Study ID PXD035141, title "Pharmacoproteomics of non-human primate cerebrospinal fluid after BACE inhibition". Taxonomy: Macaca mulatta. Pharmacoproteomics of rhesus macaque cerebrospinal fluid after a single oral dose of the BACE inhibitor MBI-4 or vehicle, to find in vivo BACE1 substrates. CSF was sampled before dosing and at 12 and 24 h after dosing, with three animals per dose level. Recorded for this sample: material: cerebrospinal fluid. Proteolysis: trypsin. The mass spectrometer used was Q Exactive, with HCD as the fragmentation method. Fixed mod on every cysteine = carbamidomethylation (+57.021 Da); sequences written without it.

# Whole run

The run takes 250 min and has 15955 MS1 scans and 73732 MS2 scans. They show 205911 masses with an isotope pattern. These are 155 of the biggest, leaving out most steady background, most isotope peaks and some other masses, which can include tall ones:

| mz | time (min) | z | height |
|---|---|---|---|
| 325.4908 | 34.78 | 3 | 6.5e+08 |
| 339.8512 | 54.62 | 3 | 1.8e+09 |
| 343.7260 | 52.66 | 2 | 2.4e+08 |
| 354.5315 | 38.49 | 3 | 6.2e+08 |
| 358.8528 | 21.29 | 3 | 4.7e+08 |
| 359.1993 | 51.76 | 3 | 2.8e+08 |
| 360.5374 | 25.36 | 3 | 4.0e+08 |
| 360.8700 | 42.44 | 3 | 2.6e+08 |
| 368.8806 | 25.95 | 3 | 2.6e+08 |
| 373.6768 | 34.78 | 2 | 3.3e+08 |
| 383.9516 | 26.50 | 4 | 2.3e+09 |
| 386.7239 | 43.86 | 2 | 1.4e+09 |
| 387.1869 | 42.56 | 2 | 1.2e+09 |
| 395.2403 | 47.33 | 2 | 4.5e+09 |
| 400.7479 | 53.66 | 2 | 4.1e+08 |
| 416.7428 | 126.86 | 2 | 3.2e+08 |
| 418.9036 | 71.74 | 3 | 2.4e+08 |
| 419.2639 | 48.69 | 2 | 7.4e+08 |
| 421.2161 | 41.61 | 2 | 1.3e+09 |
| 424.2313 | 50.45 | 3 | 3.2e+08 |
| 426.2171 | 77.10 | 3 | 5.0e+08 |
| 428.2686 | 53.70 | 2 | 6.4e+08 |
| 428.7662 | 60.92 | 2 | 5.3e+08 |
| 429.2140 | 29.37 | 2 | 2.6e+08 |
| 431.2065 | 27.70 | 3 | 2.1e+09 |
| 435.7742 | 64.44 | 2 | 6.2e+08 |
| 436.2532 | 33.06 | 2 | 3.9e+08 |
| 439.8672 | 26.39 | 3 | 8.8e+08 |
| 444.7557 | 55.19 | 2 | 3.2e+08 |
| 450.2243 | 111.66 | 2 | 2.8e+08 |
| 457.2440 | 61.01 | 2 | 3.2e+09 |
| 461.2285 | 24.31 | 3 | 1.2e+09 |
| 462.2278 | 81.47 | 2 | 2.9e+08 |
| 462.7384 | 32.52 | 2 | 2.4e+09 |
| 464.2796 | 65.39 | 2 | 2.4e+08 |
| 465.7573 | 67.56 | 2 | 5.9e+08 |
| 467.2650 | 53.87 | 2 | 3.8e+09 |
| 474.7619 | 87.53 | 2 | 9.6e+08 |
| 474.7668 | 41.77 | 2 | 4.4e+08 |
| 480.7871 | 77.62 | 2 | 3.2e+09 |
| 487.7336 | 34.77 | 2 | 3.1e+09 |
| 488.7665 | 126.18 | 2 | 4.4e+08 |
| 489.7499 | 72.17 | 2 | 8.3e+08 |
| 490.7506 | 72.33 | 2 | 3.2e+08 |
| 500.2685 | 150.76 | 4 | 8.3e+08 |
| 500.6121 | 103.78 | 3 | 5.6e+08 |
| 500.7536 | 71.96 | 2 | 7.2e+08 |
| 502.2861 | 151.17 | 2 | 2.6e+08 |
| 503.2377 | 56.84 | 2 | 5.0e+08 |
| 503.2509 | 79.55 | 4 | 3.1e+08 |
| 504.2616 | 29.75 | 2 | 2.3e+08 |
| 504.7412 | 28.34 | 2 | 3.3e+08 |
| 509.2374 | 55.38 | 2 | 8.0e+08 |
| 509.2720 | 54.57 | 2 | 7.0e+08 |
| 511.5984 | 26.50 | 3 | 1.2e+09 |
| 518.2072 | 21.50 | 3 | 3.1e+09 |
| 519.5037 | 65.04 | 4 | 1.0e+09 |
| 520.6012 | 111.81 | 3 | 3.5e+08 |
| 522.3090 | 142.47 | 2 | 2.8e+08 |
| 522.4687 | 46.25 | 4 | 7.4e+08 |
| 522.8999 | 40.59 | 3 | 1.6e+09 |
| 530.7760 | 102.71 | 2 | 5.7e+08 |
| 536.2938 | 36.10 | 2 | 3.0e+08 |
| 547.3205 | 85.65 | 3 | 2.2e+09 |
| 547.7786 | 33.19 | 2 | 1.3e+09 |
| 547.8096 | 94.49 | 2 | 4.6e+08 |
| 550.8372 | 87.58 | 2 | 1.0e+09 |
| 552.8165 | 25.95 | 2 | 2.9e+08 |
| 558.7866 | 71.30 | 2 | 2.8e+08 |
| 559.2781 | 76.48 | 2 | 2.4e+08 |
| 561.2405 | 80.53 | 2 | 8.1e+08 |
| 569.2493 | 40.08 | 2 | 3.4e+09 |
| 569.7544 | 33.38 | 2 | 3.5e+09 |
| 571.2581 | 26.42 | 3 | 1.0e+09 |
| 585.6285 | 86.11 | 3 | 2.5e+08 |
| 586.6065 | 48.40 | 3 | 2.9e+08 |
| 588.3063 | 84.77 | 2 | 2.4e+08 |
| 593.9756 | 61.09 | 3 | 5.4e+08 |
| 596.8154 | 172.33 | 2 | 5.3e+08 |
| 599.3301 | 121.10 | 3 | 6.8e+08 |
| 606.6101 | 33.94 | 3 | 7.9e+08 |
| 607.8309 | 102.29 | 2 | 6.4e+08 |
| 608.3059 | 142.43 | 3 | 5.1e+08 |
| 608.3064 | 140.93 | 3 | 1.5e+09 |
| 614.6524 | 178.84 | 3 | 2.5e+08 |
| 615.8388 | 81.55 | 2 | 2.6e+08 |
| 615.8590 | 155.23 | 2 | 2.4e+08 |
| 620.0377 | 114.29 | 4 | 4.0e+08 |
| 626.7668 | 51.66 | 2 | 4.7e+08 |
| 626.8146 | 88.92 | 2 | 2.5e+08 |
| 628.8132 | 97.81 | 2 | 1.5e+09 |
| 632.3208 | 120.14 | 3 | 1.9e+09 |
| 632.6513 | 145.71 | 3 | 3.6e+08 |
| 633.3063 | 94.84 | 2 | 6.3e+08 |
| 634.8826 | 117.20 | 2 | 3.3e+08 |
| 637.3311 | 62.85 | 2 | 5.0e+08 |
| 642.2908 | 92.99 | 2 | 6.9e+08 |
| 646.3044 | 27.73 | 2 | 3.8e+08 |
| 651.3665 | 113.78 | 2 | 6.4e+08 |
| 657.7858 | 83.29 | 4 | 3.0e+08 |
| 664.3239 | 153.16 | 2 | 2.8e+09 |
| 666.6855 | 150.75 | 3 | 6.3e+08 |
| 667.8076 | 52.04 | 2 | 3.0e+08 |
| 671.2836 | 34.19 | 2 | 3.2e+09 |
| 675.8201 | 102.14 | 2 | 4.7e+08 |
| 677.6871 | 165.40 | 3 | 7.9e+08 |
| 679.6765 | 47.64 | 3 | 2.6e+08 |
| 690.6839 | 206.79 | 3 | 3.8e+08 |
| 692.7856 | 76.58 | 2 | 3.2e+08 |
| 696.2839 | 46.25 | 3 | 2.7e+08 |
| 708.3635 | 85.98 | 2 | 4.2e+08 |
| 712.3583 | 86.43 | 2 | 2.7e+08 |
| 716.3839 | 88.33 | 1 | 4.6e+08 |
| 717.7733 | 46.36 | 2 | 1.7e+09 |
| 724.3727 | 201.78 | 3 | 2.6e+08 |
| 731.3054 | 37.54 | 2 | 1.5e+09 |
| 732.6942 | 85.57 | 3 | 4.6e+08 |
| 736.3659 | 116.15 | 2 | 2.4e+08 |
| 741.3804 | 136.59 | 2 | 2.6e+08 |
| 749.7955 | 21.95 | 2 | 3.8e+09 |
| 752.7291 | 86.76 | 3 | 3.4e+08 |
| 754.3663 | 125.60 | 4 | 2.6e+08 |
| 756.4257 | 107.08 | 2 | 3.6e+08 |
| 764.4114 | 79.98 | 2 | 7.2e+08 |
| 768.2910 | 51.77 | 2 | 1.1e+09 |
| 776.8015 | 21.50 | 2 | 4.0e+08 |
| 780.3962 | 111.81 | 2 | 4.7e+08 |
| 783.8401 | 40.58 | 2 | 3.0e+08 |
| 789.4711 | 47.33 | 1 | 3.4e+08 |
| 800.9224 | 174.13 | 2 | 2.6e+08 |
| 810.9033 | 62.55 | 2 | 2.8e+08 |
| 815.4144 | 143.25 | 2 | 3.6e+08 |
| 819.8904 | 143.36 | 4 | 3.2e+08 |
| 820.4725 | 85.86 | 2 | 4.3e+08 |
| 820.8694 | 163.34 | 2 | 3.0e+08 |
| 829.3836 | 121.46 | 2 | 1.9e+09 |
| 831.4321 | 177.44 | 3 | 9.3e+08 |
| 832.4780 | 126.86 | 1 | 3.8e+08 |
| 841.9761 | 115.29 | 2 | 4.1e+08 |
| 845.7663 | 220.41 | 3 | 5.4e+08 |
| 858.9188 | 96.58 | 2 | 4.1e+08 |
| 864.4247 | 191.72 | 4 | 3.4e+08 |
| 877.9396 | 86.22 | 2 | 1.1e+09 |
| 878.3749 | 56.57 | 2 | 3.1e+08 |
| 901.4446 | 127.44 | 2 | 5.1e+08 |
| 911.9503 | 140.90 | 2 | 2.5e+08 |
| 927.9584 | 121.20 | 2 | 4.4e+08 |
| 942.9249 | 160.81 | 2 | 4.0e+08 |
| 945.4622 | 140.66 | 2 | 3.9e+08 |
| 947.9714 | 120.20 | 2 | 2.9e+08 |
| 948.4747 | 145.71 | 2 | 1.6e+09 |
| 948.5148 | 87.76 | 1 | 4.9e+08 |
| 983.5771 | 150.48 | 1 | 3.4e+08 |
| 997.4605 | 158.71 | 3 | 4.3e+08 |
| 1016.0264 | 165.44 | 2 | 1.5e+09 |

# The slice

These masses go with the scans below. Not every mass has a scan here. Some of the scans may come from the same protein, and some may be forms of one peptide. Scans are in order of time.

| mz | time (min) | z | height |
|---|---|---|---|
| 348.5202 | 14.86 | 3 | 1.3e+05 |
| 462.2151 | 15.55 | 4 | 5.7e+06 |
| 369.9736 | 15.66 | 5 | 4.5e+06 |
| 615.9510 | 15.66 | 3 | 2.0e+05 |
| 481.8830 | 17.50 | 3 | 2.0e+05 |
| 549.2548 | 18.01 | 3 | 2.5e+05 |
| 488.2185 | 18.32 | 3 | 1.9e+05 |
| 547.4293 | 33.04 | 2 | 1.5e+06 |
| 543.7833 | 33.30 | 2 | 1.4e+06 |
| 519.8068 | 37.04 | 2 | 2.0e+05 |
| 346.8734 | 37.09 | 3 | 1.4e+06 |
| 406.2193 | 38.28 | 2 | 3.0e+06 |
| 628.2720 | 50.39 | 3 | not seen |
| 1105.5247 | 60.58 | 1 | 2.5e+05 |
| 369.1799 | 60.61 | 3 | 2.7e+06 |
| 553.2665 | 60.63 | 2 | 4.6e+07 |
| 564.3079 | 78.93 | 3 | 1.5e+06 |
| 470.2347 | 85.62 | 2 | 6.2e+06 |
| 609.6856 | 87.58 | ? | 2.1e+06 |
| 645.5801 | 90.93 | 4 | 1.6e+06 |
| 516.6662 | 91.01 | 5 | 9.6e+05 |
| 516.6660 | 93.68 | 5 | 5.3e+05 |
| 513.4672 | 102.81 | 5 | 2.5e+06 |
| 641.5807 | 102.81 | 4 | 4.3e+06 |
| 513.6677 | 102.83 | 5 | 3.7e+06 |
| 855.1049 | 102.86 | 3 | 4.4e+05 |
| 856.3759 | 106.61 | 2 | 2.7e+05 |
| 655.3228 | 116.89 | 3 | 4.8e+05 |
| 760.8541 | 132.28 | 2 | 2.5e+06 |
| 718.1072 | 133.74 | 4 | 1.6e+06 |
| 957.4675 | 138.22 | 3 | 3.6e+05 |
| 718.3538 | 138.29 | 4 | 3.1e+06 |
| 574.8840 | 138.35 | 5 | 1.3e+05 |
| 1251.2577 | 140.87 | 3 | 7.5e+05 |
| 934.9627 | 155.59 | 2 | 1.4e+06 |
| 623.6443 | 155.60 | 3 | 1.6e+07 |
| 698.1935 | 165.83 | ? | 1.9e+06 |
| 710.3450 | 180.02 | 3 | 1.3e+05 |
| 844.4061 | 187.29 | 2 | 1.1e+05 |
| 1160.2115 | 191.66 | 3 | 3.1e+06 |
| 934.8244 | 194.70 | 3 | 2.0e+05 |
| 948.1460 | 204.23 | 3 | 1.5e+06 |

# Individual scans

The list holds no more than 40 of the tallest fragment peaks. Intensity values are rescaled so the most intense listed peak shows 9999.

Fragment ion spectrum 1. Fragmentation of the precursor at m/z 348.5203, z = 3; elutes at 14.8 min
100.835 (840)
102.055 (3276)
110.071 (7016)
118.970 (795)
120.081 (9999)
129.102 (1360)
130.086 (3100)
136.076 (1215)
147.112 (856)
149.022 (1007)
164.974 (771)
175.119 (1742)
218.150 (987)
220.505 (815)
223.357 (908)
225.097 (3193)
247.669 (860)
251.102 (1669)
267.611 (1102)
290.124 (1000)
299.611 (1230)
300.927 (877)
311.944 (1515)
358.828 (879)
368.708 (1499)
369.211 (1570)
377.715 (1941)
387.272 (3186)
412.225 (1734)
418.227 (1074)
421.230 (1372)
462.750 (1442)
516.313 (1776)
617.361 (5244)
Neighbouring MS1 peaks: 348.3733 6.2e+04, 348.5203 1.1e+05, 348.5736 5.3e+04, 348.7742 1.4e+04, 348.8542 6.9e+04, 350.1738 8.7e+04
Interpretation: TTSHTELVR - 99%
Peak assignments:
* 175.119 = y1
* 387.272 = y3
* 516.313 = y4
* 617.361 = y5
* 377.715 = y6^2
* 421.230 = y7^2
* 368.708 = y6-H2O^2
* 412.225 = y7-H2O^2
* 462.750 = y8-H2O^2
* 102.055 = imm. E
* 110.071 = imm. H

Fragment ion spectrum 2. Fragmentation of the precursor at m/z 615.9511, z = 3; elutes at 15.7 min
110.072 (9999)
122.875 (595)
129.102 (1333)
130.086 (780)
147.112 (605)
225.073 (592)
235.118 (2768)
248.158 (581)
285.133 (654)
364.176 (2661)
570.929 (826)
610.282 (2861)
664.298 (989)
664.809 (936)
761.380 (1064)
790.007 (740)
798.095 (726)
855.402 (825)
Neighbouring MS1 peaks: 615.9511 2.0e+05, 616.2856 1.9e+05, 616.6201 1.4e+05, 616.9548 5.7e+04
Interpretation: HPFHWGGHEHSSTTTK - 90%
Peak assignments:
* 147.112 = y1
* 248.158 = y2
* 761.380 = y7
* 664.298 = y12^2
* 235.118 = b2
* 129.102 = y1-H2O
* 130.086 = y1-NH3
* 364.176 = b3-H2O
* 610.282 = p-NH3^3
* 285.133 = internal-FH
* 110.072 = imm. H

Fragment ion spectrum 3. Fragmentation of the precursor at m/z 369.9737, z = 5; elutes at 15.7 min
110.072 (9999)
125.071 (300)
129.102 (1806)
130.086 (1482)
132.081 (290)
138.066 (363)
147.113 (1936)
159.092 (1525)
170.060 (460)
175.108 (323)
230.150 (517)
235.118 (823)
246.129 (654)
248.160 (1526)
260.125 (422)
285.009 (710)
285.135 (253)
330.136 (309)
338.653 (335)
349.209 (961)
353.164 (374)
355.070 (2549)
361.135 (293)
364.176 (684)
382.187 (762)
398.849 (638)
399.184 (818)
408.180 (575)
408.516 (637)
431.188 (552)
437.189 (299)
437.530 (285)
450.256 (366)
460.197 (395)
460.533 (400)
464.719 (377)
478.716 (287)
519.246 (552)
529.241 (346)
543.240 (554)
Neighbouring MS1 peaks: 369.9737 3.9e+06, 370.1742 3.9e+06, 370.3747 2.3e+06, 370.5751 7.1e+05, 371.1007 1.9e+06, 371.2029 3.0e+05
The same neutral mass as scan 2, at another charge and at about the same time. The peaks in common include that scan's b2, y1 and y2.
Interpretation: HPFHWGGHEHSSTTTK - 99%
Peak assignments:
* 147.113 = y1
* 248.160 = y2
* 349.209 = y3
* 175.108 = y3^2
* 450.256 = y4
* 235.118 = b2
* 382.187 = b3
* 519.246 = b4
* 260.125 = b4^2
* 353.164 = b5^2
* 478.716 = b8^2
* 543.240 = b9^2
* 408.180 = b10^3
* 437.189 = b11^3
* 129.102 = y1-H2O
* 130.086 = y1-NH3
* 230.150 = y2-H2O
* 364.176 = b3-H2O
* 285.135 = internal-FH
* 110.072 = imm. H
* 159.092 = imm. W
* 408.516 = b10^3 13C

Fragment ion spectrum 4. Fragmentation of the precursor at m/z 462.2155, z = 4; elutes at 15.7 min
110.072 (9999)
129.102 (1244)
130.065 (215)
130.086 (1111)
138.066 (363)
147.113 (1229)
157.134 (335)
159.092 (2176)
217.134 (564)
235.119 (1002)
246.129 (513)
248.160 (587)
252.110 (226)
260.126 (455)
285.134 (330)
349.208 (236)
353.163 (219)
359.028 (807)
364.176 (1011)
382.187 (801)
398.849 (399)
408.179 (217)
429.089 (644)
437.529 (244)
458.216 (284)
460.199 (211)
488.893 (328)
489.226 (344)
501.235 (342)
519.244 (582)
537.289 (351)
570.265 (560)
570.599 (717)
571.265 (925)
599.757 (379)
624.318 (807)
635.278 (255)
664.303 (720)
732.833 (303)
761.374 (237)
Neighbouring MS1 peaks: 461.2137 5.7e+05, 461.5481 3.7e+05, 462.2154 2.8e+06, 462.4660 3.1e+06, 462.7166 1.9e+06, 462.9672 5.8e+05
Same neutral mass as scan 3, in a different charge state and at about the same time. Shared peaks include scan 3's b3, b4, b4^2, b5^2, b10^3, y1, y2 and y3.
Interpretation: HPFHWGGHEHSSTTTK - 99%
Peak assignments:
* 147.113 = y1
* 248.160 = y2
* 349.208 = y3
* 537.289 = y5
* 624.318 = y6
* 761.374 = y7
* 571.265 = y11^2
* 664.303 = y12^2
* 732.833 = y13^2
* 488.893 = y13^3
* 570.265 = y15^3
* 235.119 = b2
* 382.187 = b3
* 519.244 = b4
* 260.126 = b4^2
* 353.163 = b5^2
* 408.179 = b10^3
* 129.102 = y1-H2O
* 130.086 = y1-NH3
* 364.176 = b3-H2O
* 501.235 = b4-H2O
* 252.110 = internal-GGH
* 285.134 = internal-FH
* 110.072 = imm. H
* 159.092 = imm. W
* 489.226 = y13^3 13C
* 570.599 = y15^3 13C

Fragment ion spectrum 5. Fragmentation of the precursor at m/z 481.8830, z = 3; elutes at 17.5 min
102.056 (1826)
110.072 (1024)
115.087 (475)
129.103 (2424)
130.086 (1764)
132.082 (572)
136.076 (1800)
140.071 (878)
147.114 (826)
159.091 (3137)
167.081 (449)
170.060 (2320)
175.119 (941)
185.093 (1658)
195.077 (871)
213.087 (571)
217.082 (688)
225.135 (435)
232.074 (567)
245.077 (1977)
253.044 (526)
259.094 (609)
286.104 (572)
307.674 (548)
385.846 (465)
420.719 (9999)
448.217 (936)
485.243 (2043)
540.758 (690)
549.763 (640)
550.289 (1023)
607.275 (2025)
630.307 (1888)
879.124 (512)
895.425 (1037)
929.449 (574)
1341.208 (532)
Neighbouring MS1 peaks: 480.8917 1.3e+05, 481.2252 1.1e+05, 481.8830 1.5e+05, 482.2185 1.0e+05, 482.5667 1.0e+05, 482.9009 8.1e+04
Interpretation: ETDEEPEEPGRR - 99%
Peak assignments:
* 175.119 = y1
* 307.674 = y5^2
* 420.719 = y7^2
* 485.243 = y8^2
* 549.763 = y9^2
* 607.275 = y10^2
* 540.758 = y9-H2O^2
* 213.087 = b2-H2O
* 102.056 = a1

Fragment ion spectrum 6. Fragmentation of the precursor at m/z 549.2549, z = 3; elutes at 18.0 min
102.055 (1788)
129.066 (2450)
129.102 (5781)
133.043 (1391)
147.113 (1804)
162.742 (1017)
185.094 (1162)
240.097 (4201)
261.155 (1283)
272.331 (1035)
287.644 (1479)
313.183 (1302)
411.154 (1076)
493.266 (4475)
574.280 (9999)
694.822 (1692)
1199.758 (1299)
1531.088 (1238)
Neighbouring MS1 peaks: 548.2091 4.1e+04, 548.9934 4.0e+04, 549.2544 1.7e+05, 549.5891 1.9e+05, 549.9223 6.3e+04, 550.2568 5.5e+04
Interpretation: EQCQDPSKVPSENK - 90%
Peak assignments:
* 147.113 = y1
* 261.155 = y2
* 574.280 = y5
* 287.644 = y5^2
* 493.266 = y9^2
* 694.822 = y12^2
* 129.102 = y1-H2O
* 240.097 = b2-H2O
* 102.055 = a1
* 313.183 = internal-PSK
* 133.043 = imm. C(cam)

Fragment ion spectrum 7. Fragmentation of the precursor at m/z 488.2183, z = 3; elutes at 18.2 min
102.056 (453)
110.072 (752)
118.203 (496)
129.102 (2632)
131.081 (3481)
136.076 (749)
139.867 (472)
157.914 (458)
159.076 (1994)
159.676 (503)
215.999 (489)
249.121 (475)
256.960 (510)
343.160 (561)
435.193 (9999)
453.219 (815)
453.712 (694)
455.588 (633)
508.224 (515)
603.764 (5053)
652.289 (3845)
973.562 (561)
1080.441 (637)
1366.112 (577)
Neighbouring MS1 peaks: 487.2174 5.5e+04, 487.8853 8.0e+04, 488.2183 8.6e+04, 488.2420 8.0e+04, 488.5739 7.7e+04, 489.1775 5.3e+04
Interpretation: SAPGEDEECGRVR with an M+1 precursor - 90%
Peak assignments:
* 453.219 = y7^2
* 603.764 = y10^2
* 652.289 = y11^2
* 435.193 = y11^3
* 159.076 = b2
* 131.081 = a2
* 102.056 = imm. E

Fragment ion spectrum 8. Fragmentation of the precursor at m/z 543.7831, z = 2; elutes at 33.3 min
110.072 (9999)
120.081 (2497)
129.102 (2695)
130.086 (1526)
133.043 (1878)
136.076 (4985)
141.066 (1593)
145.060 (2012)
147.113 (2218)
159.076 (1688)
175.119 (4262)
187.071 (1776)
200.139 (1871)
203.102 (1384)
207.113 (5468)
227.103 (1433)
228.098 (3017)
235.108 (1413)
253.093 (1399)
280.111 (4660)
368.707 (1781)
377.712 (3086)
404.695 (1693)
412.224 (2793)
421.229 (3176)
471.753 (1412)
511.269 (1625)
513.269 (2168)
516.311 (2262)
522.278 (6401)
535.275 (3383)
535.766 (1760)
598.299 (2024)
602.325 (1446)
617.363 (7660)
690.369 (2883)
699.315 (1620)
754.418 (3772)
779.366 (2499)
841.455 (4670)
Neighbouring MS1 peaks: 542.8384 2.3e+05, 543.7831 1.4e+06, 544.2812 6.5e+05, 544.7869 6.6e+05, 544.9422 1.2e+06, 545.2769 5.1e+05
Relative to scan 1, this peptide measures about 43.01 Da heavier. Recurring here: scan 1's y1, y4, y5, y6^2 and y7^2.
Interpretation: [Carbamyl]-TTSHTELVR - 85%
Peak assignments:
* 175.119 = y1
* 516.311 = y4
* 617.363 = y5
* 754.418 = y6
* 377.712 = y6^2
* 841.455 = y7
* 421.229 = y7^2
* 471.753 = y8^2
* 145.060 = b1
* 368.707 = y6-H2O^2
* 412.224 = y7-H2O^2
* 228.098 = b2-H2O
* 110.072 = imm. H

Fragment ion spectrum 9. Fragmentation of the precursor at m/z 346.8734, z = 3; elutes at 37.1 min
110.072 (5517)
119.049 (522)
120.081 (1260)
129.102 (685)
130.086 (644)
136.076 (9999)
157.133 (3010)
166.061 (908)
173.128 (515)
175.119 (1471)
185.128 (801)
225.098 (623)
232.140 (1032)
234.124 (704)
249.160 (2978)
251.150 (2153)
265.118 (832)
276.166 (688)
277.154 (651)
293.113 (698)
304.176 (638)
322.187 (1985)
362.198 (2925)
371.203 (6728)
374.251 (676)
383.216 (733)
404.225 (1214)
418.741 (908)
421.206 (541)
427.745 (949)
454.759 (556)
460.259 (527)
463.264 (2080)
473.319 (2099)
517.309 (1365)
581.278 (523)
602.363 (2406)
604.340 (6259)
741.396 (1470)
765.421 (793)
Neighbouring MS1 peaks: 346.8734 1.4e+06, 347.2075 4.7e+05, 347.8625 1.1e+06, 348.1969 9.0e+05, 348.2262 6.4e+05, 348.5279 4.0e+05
Interpretation: LALHSIQTR - 99%
Peak assignments:
* 175.119 = y1
* 276.166 = y2
* 404.225 = y3
* 517.309 = y4
* 604.340 = y5
* 741.396 = y6
* 371.203 = y6^2
* 427.745 = y7^2
* 463.264 = y8^2
* 185.128 = b2
* 362.198 = y6-H2O^2
* 418.741 = y7-H2O^2
* 157.133 = a2
* 225.098 = internal-HS
* 251.150 = internal-LH
* 322.187 = internal-ALH
* 110.072 = imm. H

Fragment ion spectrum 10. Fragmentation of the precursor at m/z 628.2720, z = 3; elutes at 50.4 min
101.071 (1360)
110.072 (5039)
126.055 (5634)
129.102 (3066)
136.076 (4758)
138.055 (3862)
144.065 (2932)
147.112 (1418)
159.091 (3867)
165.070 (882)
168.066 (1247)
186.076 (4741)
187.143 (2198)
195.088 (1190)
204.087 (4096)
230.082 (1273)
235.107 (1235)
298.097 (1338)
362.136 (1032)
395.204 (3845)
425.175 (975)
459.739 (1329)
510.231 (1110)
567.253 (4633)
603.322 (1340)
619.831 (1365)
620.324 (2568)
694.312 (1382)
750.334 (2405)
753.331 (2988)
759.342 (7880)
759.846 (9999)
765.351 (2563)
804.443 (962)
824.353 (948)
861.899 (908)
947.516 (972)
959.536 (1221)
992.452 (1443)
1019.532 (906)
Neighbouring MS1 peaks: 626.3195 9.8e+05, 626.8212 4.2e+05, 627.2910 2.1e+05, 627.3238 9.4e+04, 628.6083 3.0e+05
Interpretation: HGTETPAAWGDGYR plus O-linked sugar of composition HexNAc1Hex1 (+365.132 Da), site not determined - 90%
Peak assignments:
* 395.204 = y3
* 510.231 = y4
* 567.253 = y5
* 753.331 = y6
* 824.353 = y7
* 992.452 = y9
* 195.088 = b2
* 425.175 = b4
* 694.312 = b7
* 765.351 = b8
* 138.055 = ox HexNAc fragment
* 144.065 = ox HexNAc fragment
* 168.066 = ox HexNAc-2H2O
* 186.076 = ox HexNAc-H2O
* 204.087 = ox HexNAc
* 759.342 = Y0^2
* 110.072 = imm. H
* 136.076 = imm. Y
* 159.091 = imm. W
* 759.846 = Y0^2 13C

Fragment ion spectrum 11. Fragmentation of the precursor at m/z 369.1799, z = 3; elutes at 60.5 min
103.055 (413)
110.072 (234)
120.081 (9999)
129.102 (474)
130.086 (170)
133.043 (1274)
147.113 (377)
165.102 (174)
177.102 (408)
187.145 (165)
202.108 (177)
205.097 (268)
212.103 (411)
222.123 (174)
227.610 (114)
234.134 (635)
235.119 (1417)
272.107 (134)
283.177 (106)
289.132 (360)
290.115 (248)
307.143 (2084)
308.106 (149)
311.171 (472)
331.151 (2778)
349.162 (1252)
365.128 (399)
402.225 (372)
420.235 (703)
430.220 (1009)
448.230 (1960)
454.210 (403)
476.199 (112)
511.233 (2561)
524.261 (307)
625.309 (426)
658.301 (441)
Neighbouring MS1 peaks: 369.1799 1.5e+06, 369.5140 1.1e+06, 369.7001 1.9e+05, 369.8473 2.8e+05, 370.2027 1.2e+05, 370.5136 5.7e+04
Interpretation: HPNVFGFCK - 99%
Peak assignments:
* 147.113 = y1
* 307.143 = y2
* 454.210 = y3
* 227.610 = y3^2
* 511.233 = y4
* 658.301 = y5
* 235.119 = b2
* 349.162 = b3
* 448.230 = b4
* 129.102 = y1-H2O
* 130.086 = y1-NH3
* 289.132 = y2-H2O
* 290.115 = y2-NH3
* 331.151 = b3-H2O
* 430.220 = b4-H2O
* 420.235 = a4
* 177.102 = internal-FG-CO
* 205.097 = internal-FG
* 212.103 = internal-PN
* 308.106 = internal-FC
* 311.171 = internal-PNV
* 365.128 = internal-GFC
* 110.072 = imm. H
* 120.081 = imm. F
* 133.043 = imm. C(cam)

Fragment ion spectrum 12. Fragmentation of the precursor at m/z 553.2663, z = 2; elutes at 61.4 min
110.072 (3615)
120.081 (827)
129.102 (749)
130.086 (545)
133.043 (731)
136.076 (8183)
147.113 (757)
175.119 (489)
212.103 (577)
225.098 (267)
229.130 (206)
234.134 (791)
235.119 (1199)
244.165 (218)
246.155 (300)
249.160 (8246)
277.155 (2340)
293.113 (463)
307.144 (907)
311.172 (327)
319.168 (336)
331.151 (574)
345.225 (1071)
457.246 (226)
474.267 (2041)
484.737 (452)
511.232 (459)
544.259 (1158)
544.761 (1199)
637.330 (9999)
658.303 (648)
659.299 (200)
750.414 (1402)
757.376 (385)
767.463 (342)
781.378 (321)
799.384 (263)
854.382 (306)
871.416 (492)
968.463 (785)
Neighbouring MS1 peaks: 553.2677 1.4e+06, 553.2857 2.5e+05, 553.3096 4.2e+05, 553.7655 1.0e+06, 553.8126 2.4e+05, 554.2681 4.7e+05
The same neutral mass as scan 11, at another charge. Shared peaks include scan 11's b2, y1, y2, y4 and y5.
Interpretation: HPNVFGFCK - 99%
Peak assignments:
* 147.113 = y1
* 307.144 = y2
* 511.232 = y4
* 658.303 = y5
* 757.376 = y6
* 871.416 = y7
* 968.463 = y8
* 484.737 = y8^2
* 235.119 = b2
* 799.384 = b7
* 129.102 = y1-H2O
* 130.086 = y1-NH3
* 854.382 = y7-NH3
* 331.151 = b3-H2O
* 781.378 = b7-H2O
* 544.259 = p-H2O^2
* 544.761 = p-NH3^2
* 311.172 = internal-PNV
* 110.072 = imm. H
* 120.081 = imm. F
* 133.043 = imm. C(cam)

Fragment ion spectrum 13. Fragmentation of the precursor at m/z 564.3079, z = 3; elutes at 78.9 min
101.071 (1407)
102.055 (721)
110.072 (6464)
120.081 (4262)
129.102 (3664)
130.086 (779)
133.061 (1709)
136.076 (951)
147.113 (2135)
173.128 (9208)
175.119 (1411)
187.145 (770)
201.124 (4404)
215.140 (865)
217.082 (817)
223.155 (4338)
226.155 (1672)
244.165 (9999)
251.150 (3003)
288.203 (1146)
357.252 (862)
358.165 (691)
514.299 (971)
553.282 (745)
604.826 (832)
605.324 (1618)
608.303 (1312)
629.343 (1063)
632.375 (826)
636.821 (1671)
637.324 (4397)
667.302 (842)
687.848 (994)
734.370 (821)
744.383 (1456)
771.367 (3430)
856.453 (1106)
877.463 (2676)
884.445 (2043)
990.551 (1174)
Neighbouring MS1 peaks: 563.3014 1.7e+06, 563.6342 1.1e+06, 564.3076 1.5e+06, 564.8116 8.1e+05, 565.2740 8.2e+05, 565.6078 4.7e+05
Interpretation: unassigned

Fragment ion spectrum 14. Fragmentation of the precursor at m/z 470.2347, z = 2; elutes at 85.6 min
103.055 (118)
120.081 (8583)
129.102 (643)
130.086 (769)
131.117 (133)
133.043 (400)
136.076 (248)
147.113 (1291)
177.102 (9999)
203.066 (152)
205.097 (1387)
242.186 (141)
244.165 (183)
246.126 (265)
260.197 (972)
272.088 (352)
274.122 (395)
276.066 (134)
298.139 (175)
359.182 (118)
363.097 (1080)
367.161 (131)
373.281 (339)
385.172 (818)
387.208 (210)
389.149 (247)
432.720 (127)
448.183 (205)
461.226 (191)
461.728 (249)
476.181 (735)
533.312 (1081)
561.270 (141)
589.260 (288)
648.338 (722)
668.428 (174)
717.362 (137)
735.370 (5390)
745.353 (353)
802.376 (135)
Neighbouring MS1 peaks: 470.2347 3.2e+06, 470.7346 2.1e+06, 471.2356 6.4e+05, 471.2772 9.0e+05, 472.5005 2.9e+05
Interpretation: GFSDCLLK - 99%
Peak assignments:
* 147.113 = y1
* 260.197 = y2
* 373.281 = y3
* 533.312 = y4
* 648.338 = y5
* 735.370 = y6
* 205.097 = b2
* 129.102 = y1-H2O
* 130.086 = y1-NH3
* 242.186 = y2-H2O
* 717.362 = y6-H2O
* 359.182 = y6-H2O^2
* 432.720 = y7-H2O^2
* 274.122 = b3-H2O
* 389.149 = b4-H2O
* 177.102 = a2
* 461.226 = p-H2O^2
* 203.066 = internal-SD
* 276.066 = internal-DC
* 363.097 = internal-SDC
* 387.208 = internal-CLL
* 476.181 = internal-SDCL
* 120.081 = imm. F
* 133.043 = imm. C(cam)

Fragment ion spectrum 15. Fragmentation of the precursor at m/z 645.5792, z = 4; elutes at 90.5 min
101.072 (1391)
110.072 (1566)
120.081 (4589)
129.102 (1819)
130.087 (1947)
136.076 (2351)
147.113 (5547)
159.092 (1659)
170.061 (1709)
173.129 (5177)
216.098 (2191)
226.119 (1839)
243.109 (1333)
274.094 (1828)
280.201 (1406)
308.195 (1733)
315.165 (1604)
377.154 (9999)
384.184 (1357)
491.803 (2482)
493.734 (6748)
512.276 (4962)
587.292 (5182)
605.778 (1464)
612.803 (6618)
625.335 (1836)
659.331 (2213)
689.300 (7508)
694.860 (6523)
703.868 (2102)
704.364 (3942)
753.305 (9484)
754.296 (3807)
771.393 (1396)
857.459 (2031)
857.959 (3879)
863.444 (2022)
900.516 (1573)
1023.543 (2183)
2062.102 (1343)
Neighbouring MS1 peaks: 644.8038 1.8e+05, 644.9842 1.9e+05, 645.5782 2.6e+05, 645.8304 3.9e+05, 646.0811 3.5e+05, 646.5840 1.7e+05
Interpretation: RDHLHGPPLPQGTPPLLPM[Oxidation]SCSR - 60%
Peak assignments:
* 753.305 = y6
* 377.154 = y6^2
* 587.292 = y10^2
* 659.331 = b5
* 1023.543 = b9
* 512.276 = b9^2
* 703.868 = b13^2
* 857.459 = b16^2
* 689.300 = y6-CH4SO
* 694.860 = b13-H2O^2
* 308.195 = internal-PPL
* 384.184 = internal-PQGT
* 101.072 = imm. Q
* 110.072 = imm. H
* 857.959 = b16^2 13C

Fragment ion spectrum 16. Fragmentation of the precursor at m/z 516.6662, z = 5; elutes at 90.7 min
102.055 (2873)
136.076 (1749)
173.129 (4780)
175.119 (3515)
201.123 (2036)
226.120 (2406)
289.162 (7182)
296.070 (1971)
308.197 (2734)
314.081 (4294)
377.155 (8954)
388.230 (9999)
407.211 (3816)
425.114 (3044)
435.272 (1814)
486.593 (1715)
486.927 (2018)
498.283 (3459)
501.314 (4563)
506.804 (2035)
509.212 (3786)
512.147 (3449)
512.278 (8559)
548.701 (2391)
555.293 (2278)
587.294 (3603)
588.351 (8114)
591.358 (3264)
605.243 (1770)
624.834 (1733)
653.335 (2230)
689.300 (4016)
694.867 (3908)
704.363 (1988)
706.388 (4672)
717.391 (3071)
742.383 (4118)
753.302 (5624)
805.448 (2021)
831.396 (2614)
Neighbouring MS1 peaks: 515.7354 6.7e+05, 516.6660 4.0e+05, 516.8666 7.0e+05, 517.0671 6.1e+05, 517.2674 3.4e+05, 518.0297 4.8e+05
Interpretation: RDHLHGPPLPQGTPPLLPM[Oxidation]SCSR - 90%
Peak assignments:
* 175.119 = y1
* 509.212 = y4
* 753.302 = y6
* 377.155 = y6^2
* 587.294 = y10^2
* 407.211 = b7^2
* 512.278 = b9^2
* 624.834 = b11^2
* 689.300 = y6-CH4SO
* 555.293 = y10-CH4SO^2
* 694.867 = b13-H2O^2
* 308.197 = internal-PPL

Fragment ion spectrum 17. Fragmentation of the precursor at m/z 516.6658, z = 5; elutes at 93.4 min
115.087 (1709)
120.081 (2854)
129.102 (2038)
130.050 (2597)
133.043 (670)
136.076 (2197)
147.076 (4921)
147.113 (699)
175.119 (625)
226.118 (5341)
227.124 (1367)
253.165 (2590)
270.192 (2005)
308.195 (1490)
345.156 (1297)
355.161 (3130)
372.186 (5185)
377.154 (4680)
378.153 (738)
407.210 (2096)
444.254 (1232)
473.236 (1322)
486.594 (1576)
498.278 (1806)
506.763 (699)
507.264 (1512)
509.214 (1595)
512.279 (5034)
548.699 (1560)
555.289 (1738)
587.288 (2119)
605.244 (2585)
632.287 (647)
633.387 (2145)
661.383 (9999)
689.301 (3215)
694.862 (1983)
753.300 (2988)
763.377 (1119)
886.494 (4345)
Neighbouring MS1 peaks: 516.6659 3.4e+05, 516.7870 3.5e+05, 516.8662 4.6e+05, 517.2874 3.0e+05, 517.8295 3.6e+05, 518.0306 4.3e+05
Same precursor as scan 16, but 3 min later. Shared peaks include scan 16's b7^2, b9^2, y1, y4, y6, y6^2 and y10^2.
Interpretation: RDHLHGPPLPQGTPPLLPM[Oxidation]SCSR - 90%
Peak assignments:
* 175.119 = y1
* 509.214 = y4
* 753.300 = y6
* 377.154 = y6^2
* 587.288 = y10^2
* 407.210 = b7^2
* 512.279 = b9^2
* 689.301 = y6-CH4SO
* 345.156 = y6-CH4SO^2
* 555.289 = y10-CH4SO^2
* 694.862 = b13-H2O^2
* 308.195 = internal-PPL
* 133.043 = imm. C(cam)

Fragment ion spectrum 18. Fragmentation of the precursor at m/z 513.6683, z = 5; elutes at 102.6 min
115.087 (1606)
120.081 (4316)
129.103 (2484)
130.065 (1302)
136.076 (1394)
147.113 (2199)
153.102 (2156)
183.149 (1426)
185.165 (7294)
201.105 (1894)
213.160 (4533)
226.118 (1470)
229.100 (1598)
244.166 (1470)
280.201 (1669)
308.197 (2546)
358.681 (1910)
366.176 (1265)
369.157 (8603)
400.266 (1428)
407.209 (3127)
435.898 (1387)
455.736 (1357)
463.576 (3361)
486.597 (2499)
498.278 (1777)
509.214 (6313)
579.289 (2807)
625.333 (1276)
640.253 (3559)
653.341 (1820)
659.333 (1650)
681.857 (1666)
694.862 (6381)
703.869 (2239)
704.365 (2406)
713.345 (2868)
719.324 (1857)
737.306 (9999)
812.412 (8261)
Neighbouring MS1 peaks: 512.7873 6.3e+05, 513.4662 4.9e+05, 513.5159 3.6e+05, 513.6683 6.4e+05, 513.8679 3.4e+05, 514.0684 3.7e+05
Interpretation: RDHLHGPPLPQGTPPLLPMSCSR with an M+1 precursor - 90%
Peak assignments:
* 509.214 = y4
* 640.253 = y5
* 737.306 = y6
* 369.157 = y6^2
* 579.289 = y10^2
* 659.333 = b5
* 358.681 = b6^2
* 407.209 = b7^2
* 455.736 = b8^2
* 653.341 = b12^2
* 435.898 = b12^3
* 703.869 = b13^2
* 713.345 = y13-H2O^2
* 694.862 = b13-H2O^2
* 201.105 = internal-PM-CO
* 226.118 = internal-PQ
* 229.100 = internal-PM
* 308.197 = internal-PPL
* 366.176 = internal-DHL
* 704.365 = b13^2 13C

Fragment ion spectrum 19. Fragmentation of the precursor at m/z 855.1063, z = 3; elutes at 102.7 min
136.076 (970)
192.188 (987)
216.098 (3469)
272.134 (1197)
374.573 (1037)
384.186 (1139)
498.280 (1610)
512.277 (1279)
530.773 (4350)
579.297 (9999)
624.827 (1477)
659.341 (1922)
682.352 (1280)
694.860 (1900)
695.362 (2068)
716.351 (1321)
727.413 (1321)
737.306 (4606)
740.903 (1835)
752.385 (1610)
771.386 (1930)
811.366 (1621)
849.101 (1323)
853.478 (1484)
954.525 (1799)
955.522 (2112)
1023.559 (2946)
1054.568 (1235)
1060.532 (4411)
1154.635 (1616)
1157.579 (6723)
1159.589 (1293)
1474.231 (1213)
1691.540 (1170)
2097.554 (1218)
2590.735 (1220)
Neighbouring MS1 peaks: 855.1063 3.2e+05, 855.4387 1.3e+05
Relative to scan 17, the neutral mass is about 16.00 Da lighter. Shared peaks include that scan's b9^2. Shifted by that mass, divided by the ion's charge: scan 17's y6 to 737.306, y10^2 to 579.297.
Interpretation: RDHLHGPPLPQGTPPLLPMSCSR - 90%
Peak assignments:
* 737.306 = y6
* 1060.532 = y9
* 530.773 = y9^2
* 1157.579 = y10
* 579.297 = y10^2
* 272.134 = b2
* 659.341 = b5
* 716.351 = b6
* 1023.559 = b9
* 512.277 = b9^2
* 624.827 = b11^2
* 752.385 = b14^2
* 694.860 = b13-H2O^2
* 695.362 = b13-NH3^2
* 849.101 = p-H2O^3
* 384.186 = internal-PQGT

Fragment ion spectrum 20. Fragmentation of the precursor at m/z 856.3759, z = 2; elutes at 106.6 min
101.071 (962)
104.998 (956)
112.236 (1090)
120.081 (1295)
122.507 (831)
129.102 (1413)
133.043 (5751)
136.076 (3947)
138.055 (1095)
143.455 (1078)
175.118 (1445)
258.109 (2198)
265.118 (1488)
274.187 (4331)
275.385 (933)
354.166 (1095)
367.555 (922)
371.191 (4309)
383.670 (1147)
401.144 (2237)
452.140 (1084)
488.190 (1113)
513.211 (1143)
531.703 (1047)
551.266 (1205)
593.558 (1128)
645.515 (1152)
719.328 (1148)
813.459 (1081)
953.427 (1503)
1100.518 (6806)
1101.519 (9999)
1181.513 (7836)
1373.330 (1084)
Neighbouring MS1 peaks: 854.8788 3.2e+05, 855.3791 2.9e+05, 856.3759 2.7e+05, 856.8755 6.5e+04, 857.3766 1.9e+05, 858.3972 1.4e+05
Interpretation: QELCPMGTGSDFDVR - 90%
Peak assignments:
* 175.118 = y1
* 274.187 = y2
* 953.427 = y9
* 1181.513 = y11
* 258.109 = b2
* 371.191 = b3
* 354.166 = b3-NH3
* 513.211 = b4-H2O
* 101.071 = a1
* 120.081 = imm. F
* 133.043 = imm. C(cam)

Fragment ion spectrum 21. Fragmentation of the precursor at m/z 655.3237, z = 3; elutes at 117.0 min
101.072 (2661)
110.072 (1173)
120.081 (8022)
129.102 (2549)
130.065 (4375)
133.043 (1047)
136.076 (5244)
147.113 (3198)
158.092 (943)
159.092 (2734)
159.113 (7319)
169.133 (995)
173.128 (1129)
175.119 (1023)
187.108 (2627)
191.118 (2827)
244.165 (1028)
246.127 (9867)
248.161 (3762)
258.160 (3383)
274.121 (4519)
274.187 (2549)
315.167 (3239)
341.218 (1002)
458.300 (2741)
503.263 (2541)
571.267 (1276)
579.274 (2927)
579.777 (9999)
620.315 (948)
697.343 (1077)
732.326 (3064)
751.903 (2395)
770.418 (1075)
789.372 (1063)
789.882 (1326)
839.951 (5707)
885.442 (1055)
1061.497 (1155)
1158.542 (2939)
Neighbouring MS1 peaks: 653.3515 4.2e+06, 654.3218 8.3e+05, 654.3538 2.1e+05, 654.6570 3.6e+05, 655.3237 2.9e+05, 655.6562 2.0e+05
Interpretation: CILGQPSHWN[Deamidated]GPLPVCK - 80%
Peak assignments:
* 147.113 = y1
* 503.263 = y4
* 770.418 = y7
* 885.442 = y8
* 789.372 = y14^2
* 274.121 = b2
* 129.102 = y1-H2O
* 1061.497 = b9-H2O
* 133.043 = a1
* 246.127 = a2
* 101.072 = imm. Q
* 110.072 = imm. H
* 159.092 = imm. W

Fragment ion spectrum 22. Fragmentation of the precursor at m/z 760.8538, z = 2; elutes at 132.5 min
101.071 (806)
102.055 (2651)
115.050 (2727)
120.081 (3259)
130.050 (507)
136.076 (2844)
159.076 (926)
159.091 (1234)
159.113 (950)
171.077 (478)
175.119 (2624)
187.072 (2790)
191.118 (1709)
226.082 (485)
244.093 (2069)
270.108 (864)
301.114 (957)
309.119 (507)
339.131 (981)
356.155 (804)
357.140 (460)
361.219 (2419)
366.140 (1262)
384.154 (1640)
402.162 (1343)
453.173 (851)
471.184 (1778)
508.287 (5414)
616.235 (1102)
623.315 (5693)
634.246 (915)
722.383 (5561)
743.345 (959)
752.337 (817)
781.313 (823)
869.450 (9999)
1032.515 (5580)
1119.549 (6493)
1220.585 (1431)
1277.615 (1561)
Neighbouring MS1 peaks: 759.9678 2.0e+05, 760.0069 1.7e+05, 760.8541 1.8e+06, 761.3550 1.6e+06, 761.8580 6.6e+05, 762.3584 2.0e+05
Interpretation: GGEGTSYFVDFSVR - 99%
Peak assignments:
* 175.119 = y1
* 361.219 = y3
* 508.287 = y4
* 623.315 = y5
* 722.383 = y6
* 869.450 = y7
* 1032.515 = y8
* 1119.549 = y9
* 1220.585 = y10
* 1277.615 = y11
* 115.050 = b2
* 244.093 = b3
* 301.114 = b4
* 402.162 = b5
* 226.082 = b3-H2O
* 384.154 = b5-H2O
* 471.184 = b6-H2O
* 634.246 = b7-H2O
* 781.313 = b8-H2O
* 752.337 = p-NH3^2
* 159.076 = internal-GT
* 187.072 = internal-GE
* 102.055 = imm. E
* 120.081 = imm. F
* 136.076 = imm. Y

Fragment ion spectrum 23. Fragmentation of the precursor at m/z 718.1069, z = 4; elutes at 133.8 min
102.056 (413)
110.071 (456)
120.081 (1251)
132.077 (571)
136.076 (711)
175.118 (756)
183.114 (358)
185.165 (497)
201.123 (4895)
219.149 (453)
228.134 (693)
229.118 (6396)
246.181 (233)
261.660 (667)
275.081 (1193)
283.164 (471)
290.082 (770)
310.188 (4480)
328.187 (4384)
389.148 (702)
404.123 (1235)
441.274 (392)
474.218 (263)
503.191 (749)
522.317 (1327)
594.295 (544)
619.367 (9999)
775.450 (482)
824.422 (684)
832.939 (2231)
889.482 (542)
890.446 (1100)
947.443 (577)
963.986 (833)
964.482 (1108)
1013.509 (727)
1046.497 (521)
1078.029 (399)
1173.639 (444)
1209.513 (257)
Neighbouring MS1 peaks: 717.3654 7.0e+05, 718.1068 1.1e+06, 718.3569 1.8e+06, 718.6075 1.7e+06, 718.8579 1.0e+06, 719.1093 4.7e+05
Interpretation: DLVINCEVFDPQEHGNINGVPPHLR - 99%
Peak assignments:
* 175.118 = y1
* 522.317 = y4
* 261.660 = y4^2
* 619.367 = y5
* 310.188 = y5^2
* 775.450 = y7
* 1173.639 = y11
* 832.939 = y15^2
* 890.446 = y16^2
* 963.986 = y17^2
* 1013.509 = y18^2
* 1078.029 = y19^2
* 229.118 = b2
* 328.187 = b3
* 441.274 = b4
* 824.422 = y15-NH3^2
* 201.123 = a2
* 228.134 = internal-IN
* 275.081 = internal-NC
* 290.082 = internal-CE
* 389.148 = internal-CEV
* 404.123 = internal-NCE
* 503.191 = internal-NCEV
* 102.056 = imm. E
* 110.071 = imm. H
* 120.081 = imm. F
* 964.482 = y17^2 13C

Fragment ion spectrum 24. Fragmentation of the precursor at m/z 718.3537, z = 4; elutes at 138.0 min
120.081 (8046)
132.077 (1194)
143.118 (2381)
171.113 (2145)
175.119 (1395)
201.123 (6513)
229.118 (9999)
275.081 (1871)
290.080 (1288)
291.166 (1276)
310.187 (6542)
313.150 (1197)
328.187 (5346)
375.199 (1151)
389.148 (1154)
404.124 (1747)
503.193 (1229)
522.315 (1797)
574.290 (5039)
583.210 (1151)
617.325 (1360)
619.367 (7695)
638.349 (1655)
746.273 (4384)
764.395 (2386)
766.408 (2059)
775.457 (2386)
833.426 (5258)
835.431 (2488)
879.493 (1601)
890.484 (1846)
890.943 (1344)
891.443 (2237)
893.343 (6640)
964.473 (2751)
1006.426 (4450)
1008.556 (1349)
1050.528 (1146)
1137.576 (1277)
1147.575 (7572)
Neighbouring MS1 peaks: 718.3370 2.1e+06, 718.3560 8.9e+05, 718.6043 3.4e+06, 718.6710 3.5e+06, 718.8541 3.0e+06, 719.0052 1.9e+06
Relative to scan 23, this peptide measures about 0.99 Da heavier. The peaks in common include that scan's b2, b3, y1, y4, y5, y5^2 and y7. Moved by the same mass, divided by the ion's charge: that scan's y15^2 to 833.426, y16^2 to 890.943, y17^2 to 964.473.
Interpretation: DLVINCEVFDPQEHGNIN[Deamidated]GVPPHLR - 90%
Peak assignments:
* 175.119 = y1
* 522.315 = y4
* 619.367 = y5
* 310.187 = y5^2
* 775.457 = y7
* 890.484 = y8
* 833.426 = y15^2
* 890.943 = y16^2
* 964.473 = y17^2
* 229.118 = b2
* 328.187 = b3
* 201.123 = a2
* 275.081 = internal-NC
* 290.080 = internal-CE
* 389.148 = internal-CEV
* 404.124 = internal-NCE
* 503.193 = internal-NCEV
* 120.081 = imm. F
* 891.443 = y16^2 13C

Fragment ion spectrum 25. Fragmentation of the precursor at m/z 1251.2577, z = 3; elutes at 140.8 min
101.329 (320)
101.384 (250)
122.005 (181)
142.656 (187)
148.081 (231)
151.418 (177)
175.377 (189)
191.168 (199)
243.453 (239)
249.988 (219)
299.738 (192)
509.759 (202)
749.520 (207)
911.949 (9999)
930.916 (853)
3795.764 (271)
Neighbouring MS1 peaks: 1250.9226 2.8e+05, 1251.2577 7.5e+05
Interpretation: DLSADTEYQISVSAMKGMTSSEPISIMEKTQPM[Oxidation]K with an M+2 precursor - 20% or DLSADTEYQISVSAMKGMTSSEPISIM[Oxidation]EKTQPMK with an M+2 precursor - 15% or DLSADTEYQISVSAM[Oxidation]KGMTSSEPISIMEKTQPMK with an M+2 precursor - 10% or DLSADTEYQISVSAMKGM[Oxidation]TSSEPISIMEKTQPMK with an M+2 precursor - 10%
These differ only in where the modification sits.
Peak assignments for the leading candidate:
* 911.949 = y16^2

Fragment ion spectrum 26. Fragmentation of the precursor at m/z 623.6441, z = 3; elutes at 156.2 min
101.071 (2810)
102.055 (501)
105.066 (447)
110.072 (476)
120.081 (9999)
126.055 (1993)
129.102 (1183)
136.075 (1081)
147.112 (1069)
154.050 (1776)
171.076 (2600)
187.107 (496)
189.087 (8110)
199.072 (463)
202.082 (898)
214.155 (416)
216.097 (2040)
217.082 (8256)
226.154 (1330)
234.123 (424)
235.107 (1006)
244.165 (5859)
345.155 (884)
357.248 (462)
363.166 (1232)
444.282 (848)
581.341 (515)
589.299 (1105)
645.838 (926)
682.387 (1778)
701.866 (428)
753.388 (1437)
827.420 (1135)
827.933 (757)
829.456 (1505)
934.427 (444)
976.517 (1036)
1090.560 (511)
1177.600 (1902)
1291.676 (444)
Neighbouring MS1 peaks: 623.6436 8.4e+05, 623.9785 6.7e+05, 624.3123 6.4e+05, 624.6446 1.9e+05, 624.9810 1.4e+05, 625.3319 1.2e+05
Interpretation: SEFSQLSNFFTHSLPK - 99%
Peak assignments:
* 147.112 = y1
* 244.165 = y2
* 357.248 = y3
* 444.282 = y4
* 581.341 = y5
* 682.387 = y6
* 829.456 = y7
* 976.517 = y8
* 1090.560 = y9
* 1177.600 = y10
* 589.299 = y10^2
* 645.838 = y11^2
* 753.388 = y13^2
* 217.082 = b2
* 129.102 = y1-H2O
* 226.154 = y2-H2O
* 199.072 = b2-H2O
* 189.087 = a2
* 202.082 = internal-SN
* 216.097 = internal-SQ
* 235.107 = internal-FS
* 345.155 = internal-FSQ-H2O
* 363.166 = internal-FSQ
* 101.071 = imm. Q
* 102.055 = imm. E
* 110.072 = imm. H
* 120.081 = imm. F

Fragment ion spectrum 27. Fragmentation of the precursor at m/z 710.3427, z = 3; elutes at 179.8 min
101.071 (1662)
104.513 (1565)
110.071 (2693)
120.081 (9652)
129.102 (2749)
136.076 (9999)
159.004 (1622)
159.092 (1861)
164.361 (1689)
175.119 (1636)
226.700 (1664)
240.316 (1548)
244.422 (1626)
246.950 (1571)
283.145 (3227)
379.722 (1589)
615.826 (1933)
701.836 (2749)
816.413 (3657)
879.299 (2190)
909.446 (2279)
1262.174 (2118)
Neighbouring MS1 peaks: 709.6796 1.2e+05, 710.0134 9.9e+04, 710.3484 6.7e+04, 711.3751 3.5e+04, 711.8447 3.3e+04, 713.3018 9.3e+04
Interpretation: no confident match

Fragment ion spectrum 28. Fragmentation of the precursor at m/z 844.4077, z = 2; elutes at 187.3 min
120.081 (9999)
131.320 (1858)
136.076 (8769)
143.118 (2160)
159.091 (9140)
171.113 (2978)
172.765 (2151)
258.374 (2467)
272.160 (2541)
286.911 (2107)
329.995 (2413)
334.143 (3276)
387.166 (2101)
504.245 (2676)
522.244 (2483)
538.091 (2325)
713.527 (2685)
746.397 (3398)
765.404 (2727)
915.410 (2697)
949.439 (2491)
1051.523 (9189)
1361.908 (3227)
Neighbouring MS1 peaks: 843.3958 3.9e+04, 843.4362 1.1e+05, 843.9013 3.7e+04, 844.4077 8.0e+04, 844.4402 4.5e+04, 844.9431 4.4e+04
Interpretation: no peptide assigned

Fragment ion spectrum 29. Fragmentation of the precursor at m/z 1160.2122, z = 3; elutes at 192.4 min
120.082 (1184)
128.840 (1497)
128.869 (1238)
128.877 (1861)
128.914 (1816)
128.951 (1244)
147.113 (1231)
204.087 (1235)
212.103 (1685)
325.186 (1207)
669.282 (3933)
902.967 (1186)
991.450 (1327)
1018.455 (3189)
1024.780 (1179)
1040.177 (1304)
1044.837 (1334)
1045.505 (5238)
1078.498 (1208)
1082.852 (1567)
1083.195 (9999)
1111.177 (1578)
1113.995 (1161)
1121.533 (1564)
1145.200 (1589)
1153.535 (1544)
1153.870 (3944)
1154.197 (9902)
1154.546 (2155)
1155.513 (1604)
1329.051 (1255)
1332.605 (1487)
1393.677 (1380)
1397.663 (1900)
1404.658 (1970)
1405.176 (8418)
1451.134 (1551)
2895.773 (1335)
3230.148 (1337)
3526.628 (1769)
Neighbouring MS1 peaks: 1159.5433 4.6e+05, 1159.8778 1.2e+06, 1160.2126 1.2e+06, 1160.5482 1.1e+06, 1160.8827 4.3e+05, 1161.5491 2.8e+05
Interpretation: no confident match

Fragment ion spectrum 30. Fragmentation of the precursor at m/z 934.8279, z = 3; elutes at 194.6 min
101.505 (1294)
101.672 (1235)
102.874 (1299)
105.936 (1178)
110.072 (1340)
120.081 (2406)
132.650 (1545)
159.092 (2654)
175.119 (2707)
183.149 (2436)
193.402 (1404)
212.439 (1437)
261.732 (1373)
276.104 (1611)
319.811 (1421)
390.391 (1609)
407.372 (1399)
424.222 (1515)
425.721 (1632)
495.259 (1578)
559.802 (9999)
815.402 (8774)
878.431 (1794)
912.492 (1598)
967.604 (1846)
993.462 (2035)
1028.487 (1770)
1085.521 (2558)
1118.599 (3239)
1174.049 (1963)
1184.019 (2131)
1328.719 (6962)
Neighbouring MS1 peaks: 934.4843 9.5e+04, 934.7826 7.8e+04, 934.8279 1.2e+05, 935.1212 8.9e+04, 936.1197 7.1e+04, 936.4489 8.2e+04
Interpretation: LFYAPAADGPEELVPIPGNTNYAILR with an M+1 precursor - 60%
Peak assignments:
* 175.119 = y1
* 1118.599 = y10
* 559.802 = y10^2
* 1328.719 = y12
* 424.222 = b3
* 495.259 = b4
* 120.081 = imm. F

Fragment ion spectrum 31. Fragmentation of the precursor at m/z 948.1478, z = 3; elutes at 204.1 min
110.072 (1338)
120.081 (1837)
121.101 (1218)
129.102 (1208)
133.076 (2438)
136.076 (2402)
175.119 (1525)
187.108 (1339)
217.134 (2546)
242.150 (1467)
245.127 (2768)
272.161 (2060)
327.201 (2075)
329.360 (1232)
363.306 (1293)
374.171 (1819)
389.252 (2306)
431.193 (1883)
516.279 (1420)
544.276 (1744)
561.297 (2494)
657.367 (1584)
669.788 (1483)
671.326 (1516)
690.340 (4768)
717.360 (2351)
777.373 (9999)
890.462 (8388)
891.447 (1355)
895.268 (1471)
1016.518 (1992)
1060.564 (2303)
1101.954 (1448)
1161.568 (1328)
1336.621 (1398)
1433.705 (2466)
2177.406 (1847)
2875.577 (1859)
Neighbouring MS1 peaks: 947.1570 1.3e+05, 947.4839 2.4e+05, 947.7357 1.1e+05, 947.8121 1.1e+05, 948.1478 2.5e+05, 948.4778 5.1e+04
Interpretation: SALLYDSLQTESVPFEGLLSEGDTIR with an M+2 precursor - 90%
Peak assignments:
* 175.119 = y1
* 389.252 = y3
* 561.297 = y5
* 690.340 = y6
* 777.373 = y7
* 890.462 = y8
* 1060.564 = y10
* 1433.705 = y13
* 717.360 = y13^2
* 272.161 = b3
* 544.276 = y5-NH3
* 187.108 = internal-SV
* 217.134 = internal-PF-CO
* 242.150 = internal-LQ
* 245.127 = internal-PF
* 374.171 = internal-PFE
* 431.193 = internal-PFEG
* 120.081 = imm. F
* 136.076 = imm. Y

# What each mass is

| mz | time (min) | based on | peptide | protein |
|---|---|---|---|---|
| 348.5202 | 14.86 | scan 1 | TTSHTELVR | SEZ6L |
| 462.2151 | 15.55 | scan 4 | HPFHWGGHEHSSTTTK | HRG |
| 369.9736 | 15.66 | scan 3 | HPFHWGGHEHSSTTTK | HRG |
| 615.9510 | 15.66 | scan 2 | HPFHWGGHEHSSTTTK | HRG |
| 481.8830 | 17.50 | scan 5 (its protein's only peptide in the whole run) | ETDEEPEEPGRR | BACE1 (rests on one peptide) |
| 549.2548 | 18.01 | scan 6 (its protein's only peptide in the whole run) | EQCQDPSKVPSENK | NCSTN (rests on one peptide) |
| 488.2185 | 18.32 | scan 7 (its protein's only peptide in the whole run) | SAPGEDEECGRVR with an M+1 precursor | SORT1 (rests on one peptide) |
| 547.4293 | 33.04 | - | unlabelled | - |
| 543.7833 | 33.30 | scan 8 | [Carbamyl]-TTSHTELVR | SEZ6L |
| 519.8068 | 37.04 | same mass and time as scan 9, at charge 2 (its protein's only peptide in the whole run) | LALHSIQTR | Lipocalin/cytosolic fatty-acid binding domain-containing protein (A0A5F8A9F4) (rests on one peptide) |
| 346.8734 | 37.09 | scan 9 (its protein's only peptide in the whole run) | LALHSIQTR | Lipocalin/cytosolic fatty-acid binding domain-containing protein (A0A5F8A9F4) (rests on one peptide) |
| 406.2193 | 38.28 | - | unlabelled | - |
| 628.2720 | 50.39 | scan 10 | HGTETPAAWGDGYR, carrying O-linked sugar of composition HexNAc1Hex1 (+365.132 Da) at an undetermined site | CALY |
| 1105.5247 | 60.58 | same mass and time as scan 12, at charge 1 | HPNVFGFCK | HRG |
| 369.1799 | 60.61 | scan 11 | HPNVFGFCK | HRG |
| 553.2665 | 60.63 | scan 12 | HPNVFGFCK | HRG |
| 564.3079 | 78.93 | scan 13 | unlabelled | - |
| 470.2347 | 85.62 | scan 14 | GFSDCLLK | NRN1 |
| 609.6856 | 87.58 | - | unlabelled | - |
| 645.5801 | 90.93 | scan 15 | RDHLHGPPLPQGTPPLLPM[Oxidation]SCSR (uncertain) | HRG, if the peptide is right |
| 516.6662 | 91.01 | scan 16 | RDHLHGPPLPQGTPPLLPM[Oxidation]SCSR | HRG |
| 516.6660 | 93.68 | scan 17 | RDHLHGPPLPQGTPPLLPM[Oxidation]SCSR | HRG |
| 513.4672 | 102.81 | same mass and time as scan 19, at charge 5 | RDHLHGPPLPQGTPPLLPMSCSR | HRG |
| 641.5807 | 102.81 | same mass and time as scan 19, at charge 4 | RDHLHGPPLPQGTPPLLPMSCSR | HRG |
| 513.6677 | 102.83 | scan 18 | RDHLHGPPLPQGTPPLLPMSCSR with an M+1 precursor | HRG |
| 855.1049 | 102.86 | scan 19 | RDHLHGPPLPQGTPPLLPMSCSR | HRG |
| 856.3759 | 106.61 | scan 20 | QELCPMGTGSDFDVR | SLITRK4 |
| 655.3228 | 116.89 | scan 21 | CILGQPSHWN[Deamidated]GPLPVCK (uncertain) | SEZ6L, if the peptide is right |
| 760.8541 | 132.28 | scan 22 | GGEGTSYFVDFSVR | HRG |
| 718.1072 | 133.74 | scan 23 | DLVINCEVFDPQEHGNINGVPPHLR | HRG |
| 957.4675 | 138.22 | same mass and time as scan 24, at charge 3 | DLVINCEVFDPQEHGNIN[Deamidated]GVPPHLR | HRG |
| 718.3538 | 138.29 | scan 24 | DLVINCEVFDPQEHGNIN[Deamidated]GVPPHLR | HRG |
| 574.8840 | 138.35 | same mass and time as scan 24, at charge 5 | DLVINCEVFDPQEHGNIN[Deamidated]GVPPHLR | HRG |
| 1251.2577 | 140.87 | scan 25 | DLSADTEYQISVSAMKGMTSSEPISIMEKTQPM[Oxidation]K with an M+2 precursor (only a guess) | COL12A1, if the peptide is right |
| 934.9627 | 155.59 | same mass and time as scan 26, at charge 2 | SEFSQLSNFFTHSLPK | HRG |
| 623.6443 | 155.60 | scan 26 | SEFSQLSNFFTHSLPK | HRG |
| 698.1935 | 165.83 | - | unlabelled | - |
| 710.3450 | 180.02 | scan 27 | unlabelled | - |
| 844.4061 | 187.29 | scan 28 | unlabelled | - |
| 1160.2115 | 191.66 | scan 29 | unlabelled | - |
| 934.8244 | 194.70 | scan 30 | LFYAPAADGPEELVPIPGNTNYAILR with an M+1 precursor (uncertain) | COL12A1, if the peptide is right |
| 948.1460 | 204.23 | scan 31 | SALLYDSLQTESVPFEGLLSEGDTIR with an M+2 precursor | SEZ6L |

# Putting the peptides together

- Scans 1, 8 and 31: 2 peptides of Seizure 6-like protein (SEZ6L, A0A1D5R0V5). These scans cover residues 510-535 and 751-759 of its 1018 residues. Scan 21 may belong here too.
- Scans 2, 3, 4, 11, 12, 16, 17, 18, 19, 22, 23, 24 and 26: 6 peptides of Histidine-rich glycoprotein (HRG, F6ZZL9). These scans cover residues 188-201, 211-219, 236-276, 305-327 and 510-525 of its 525 residues. Scan 15 may belong here too.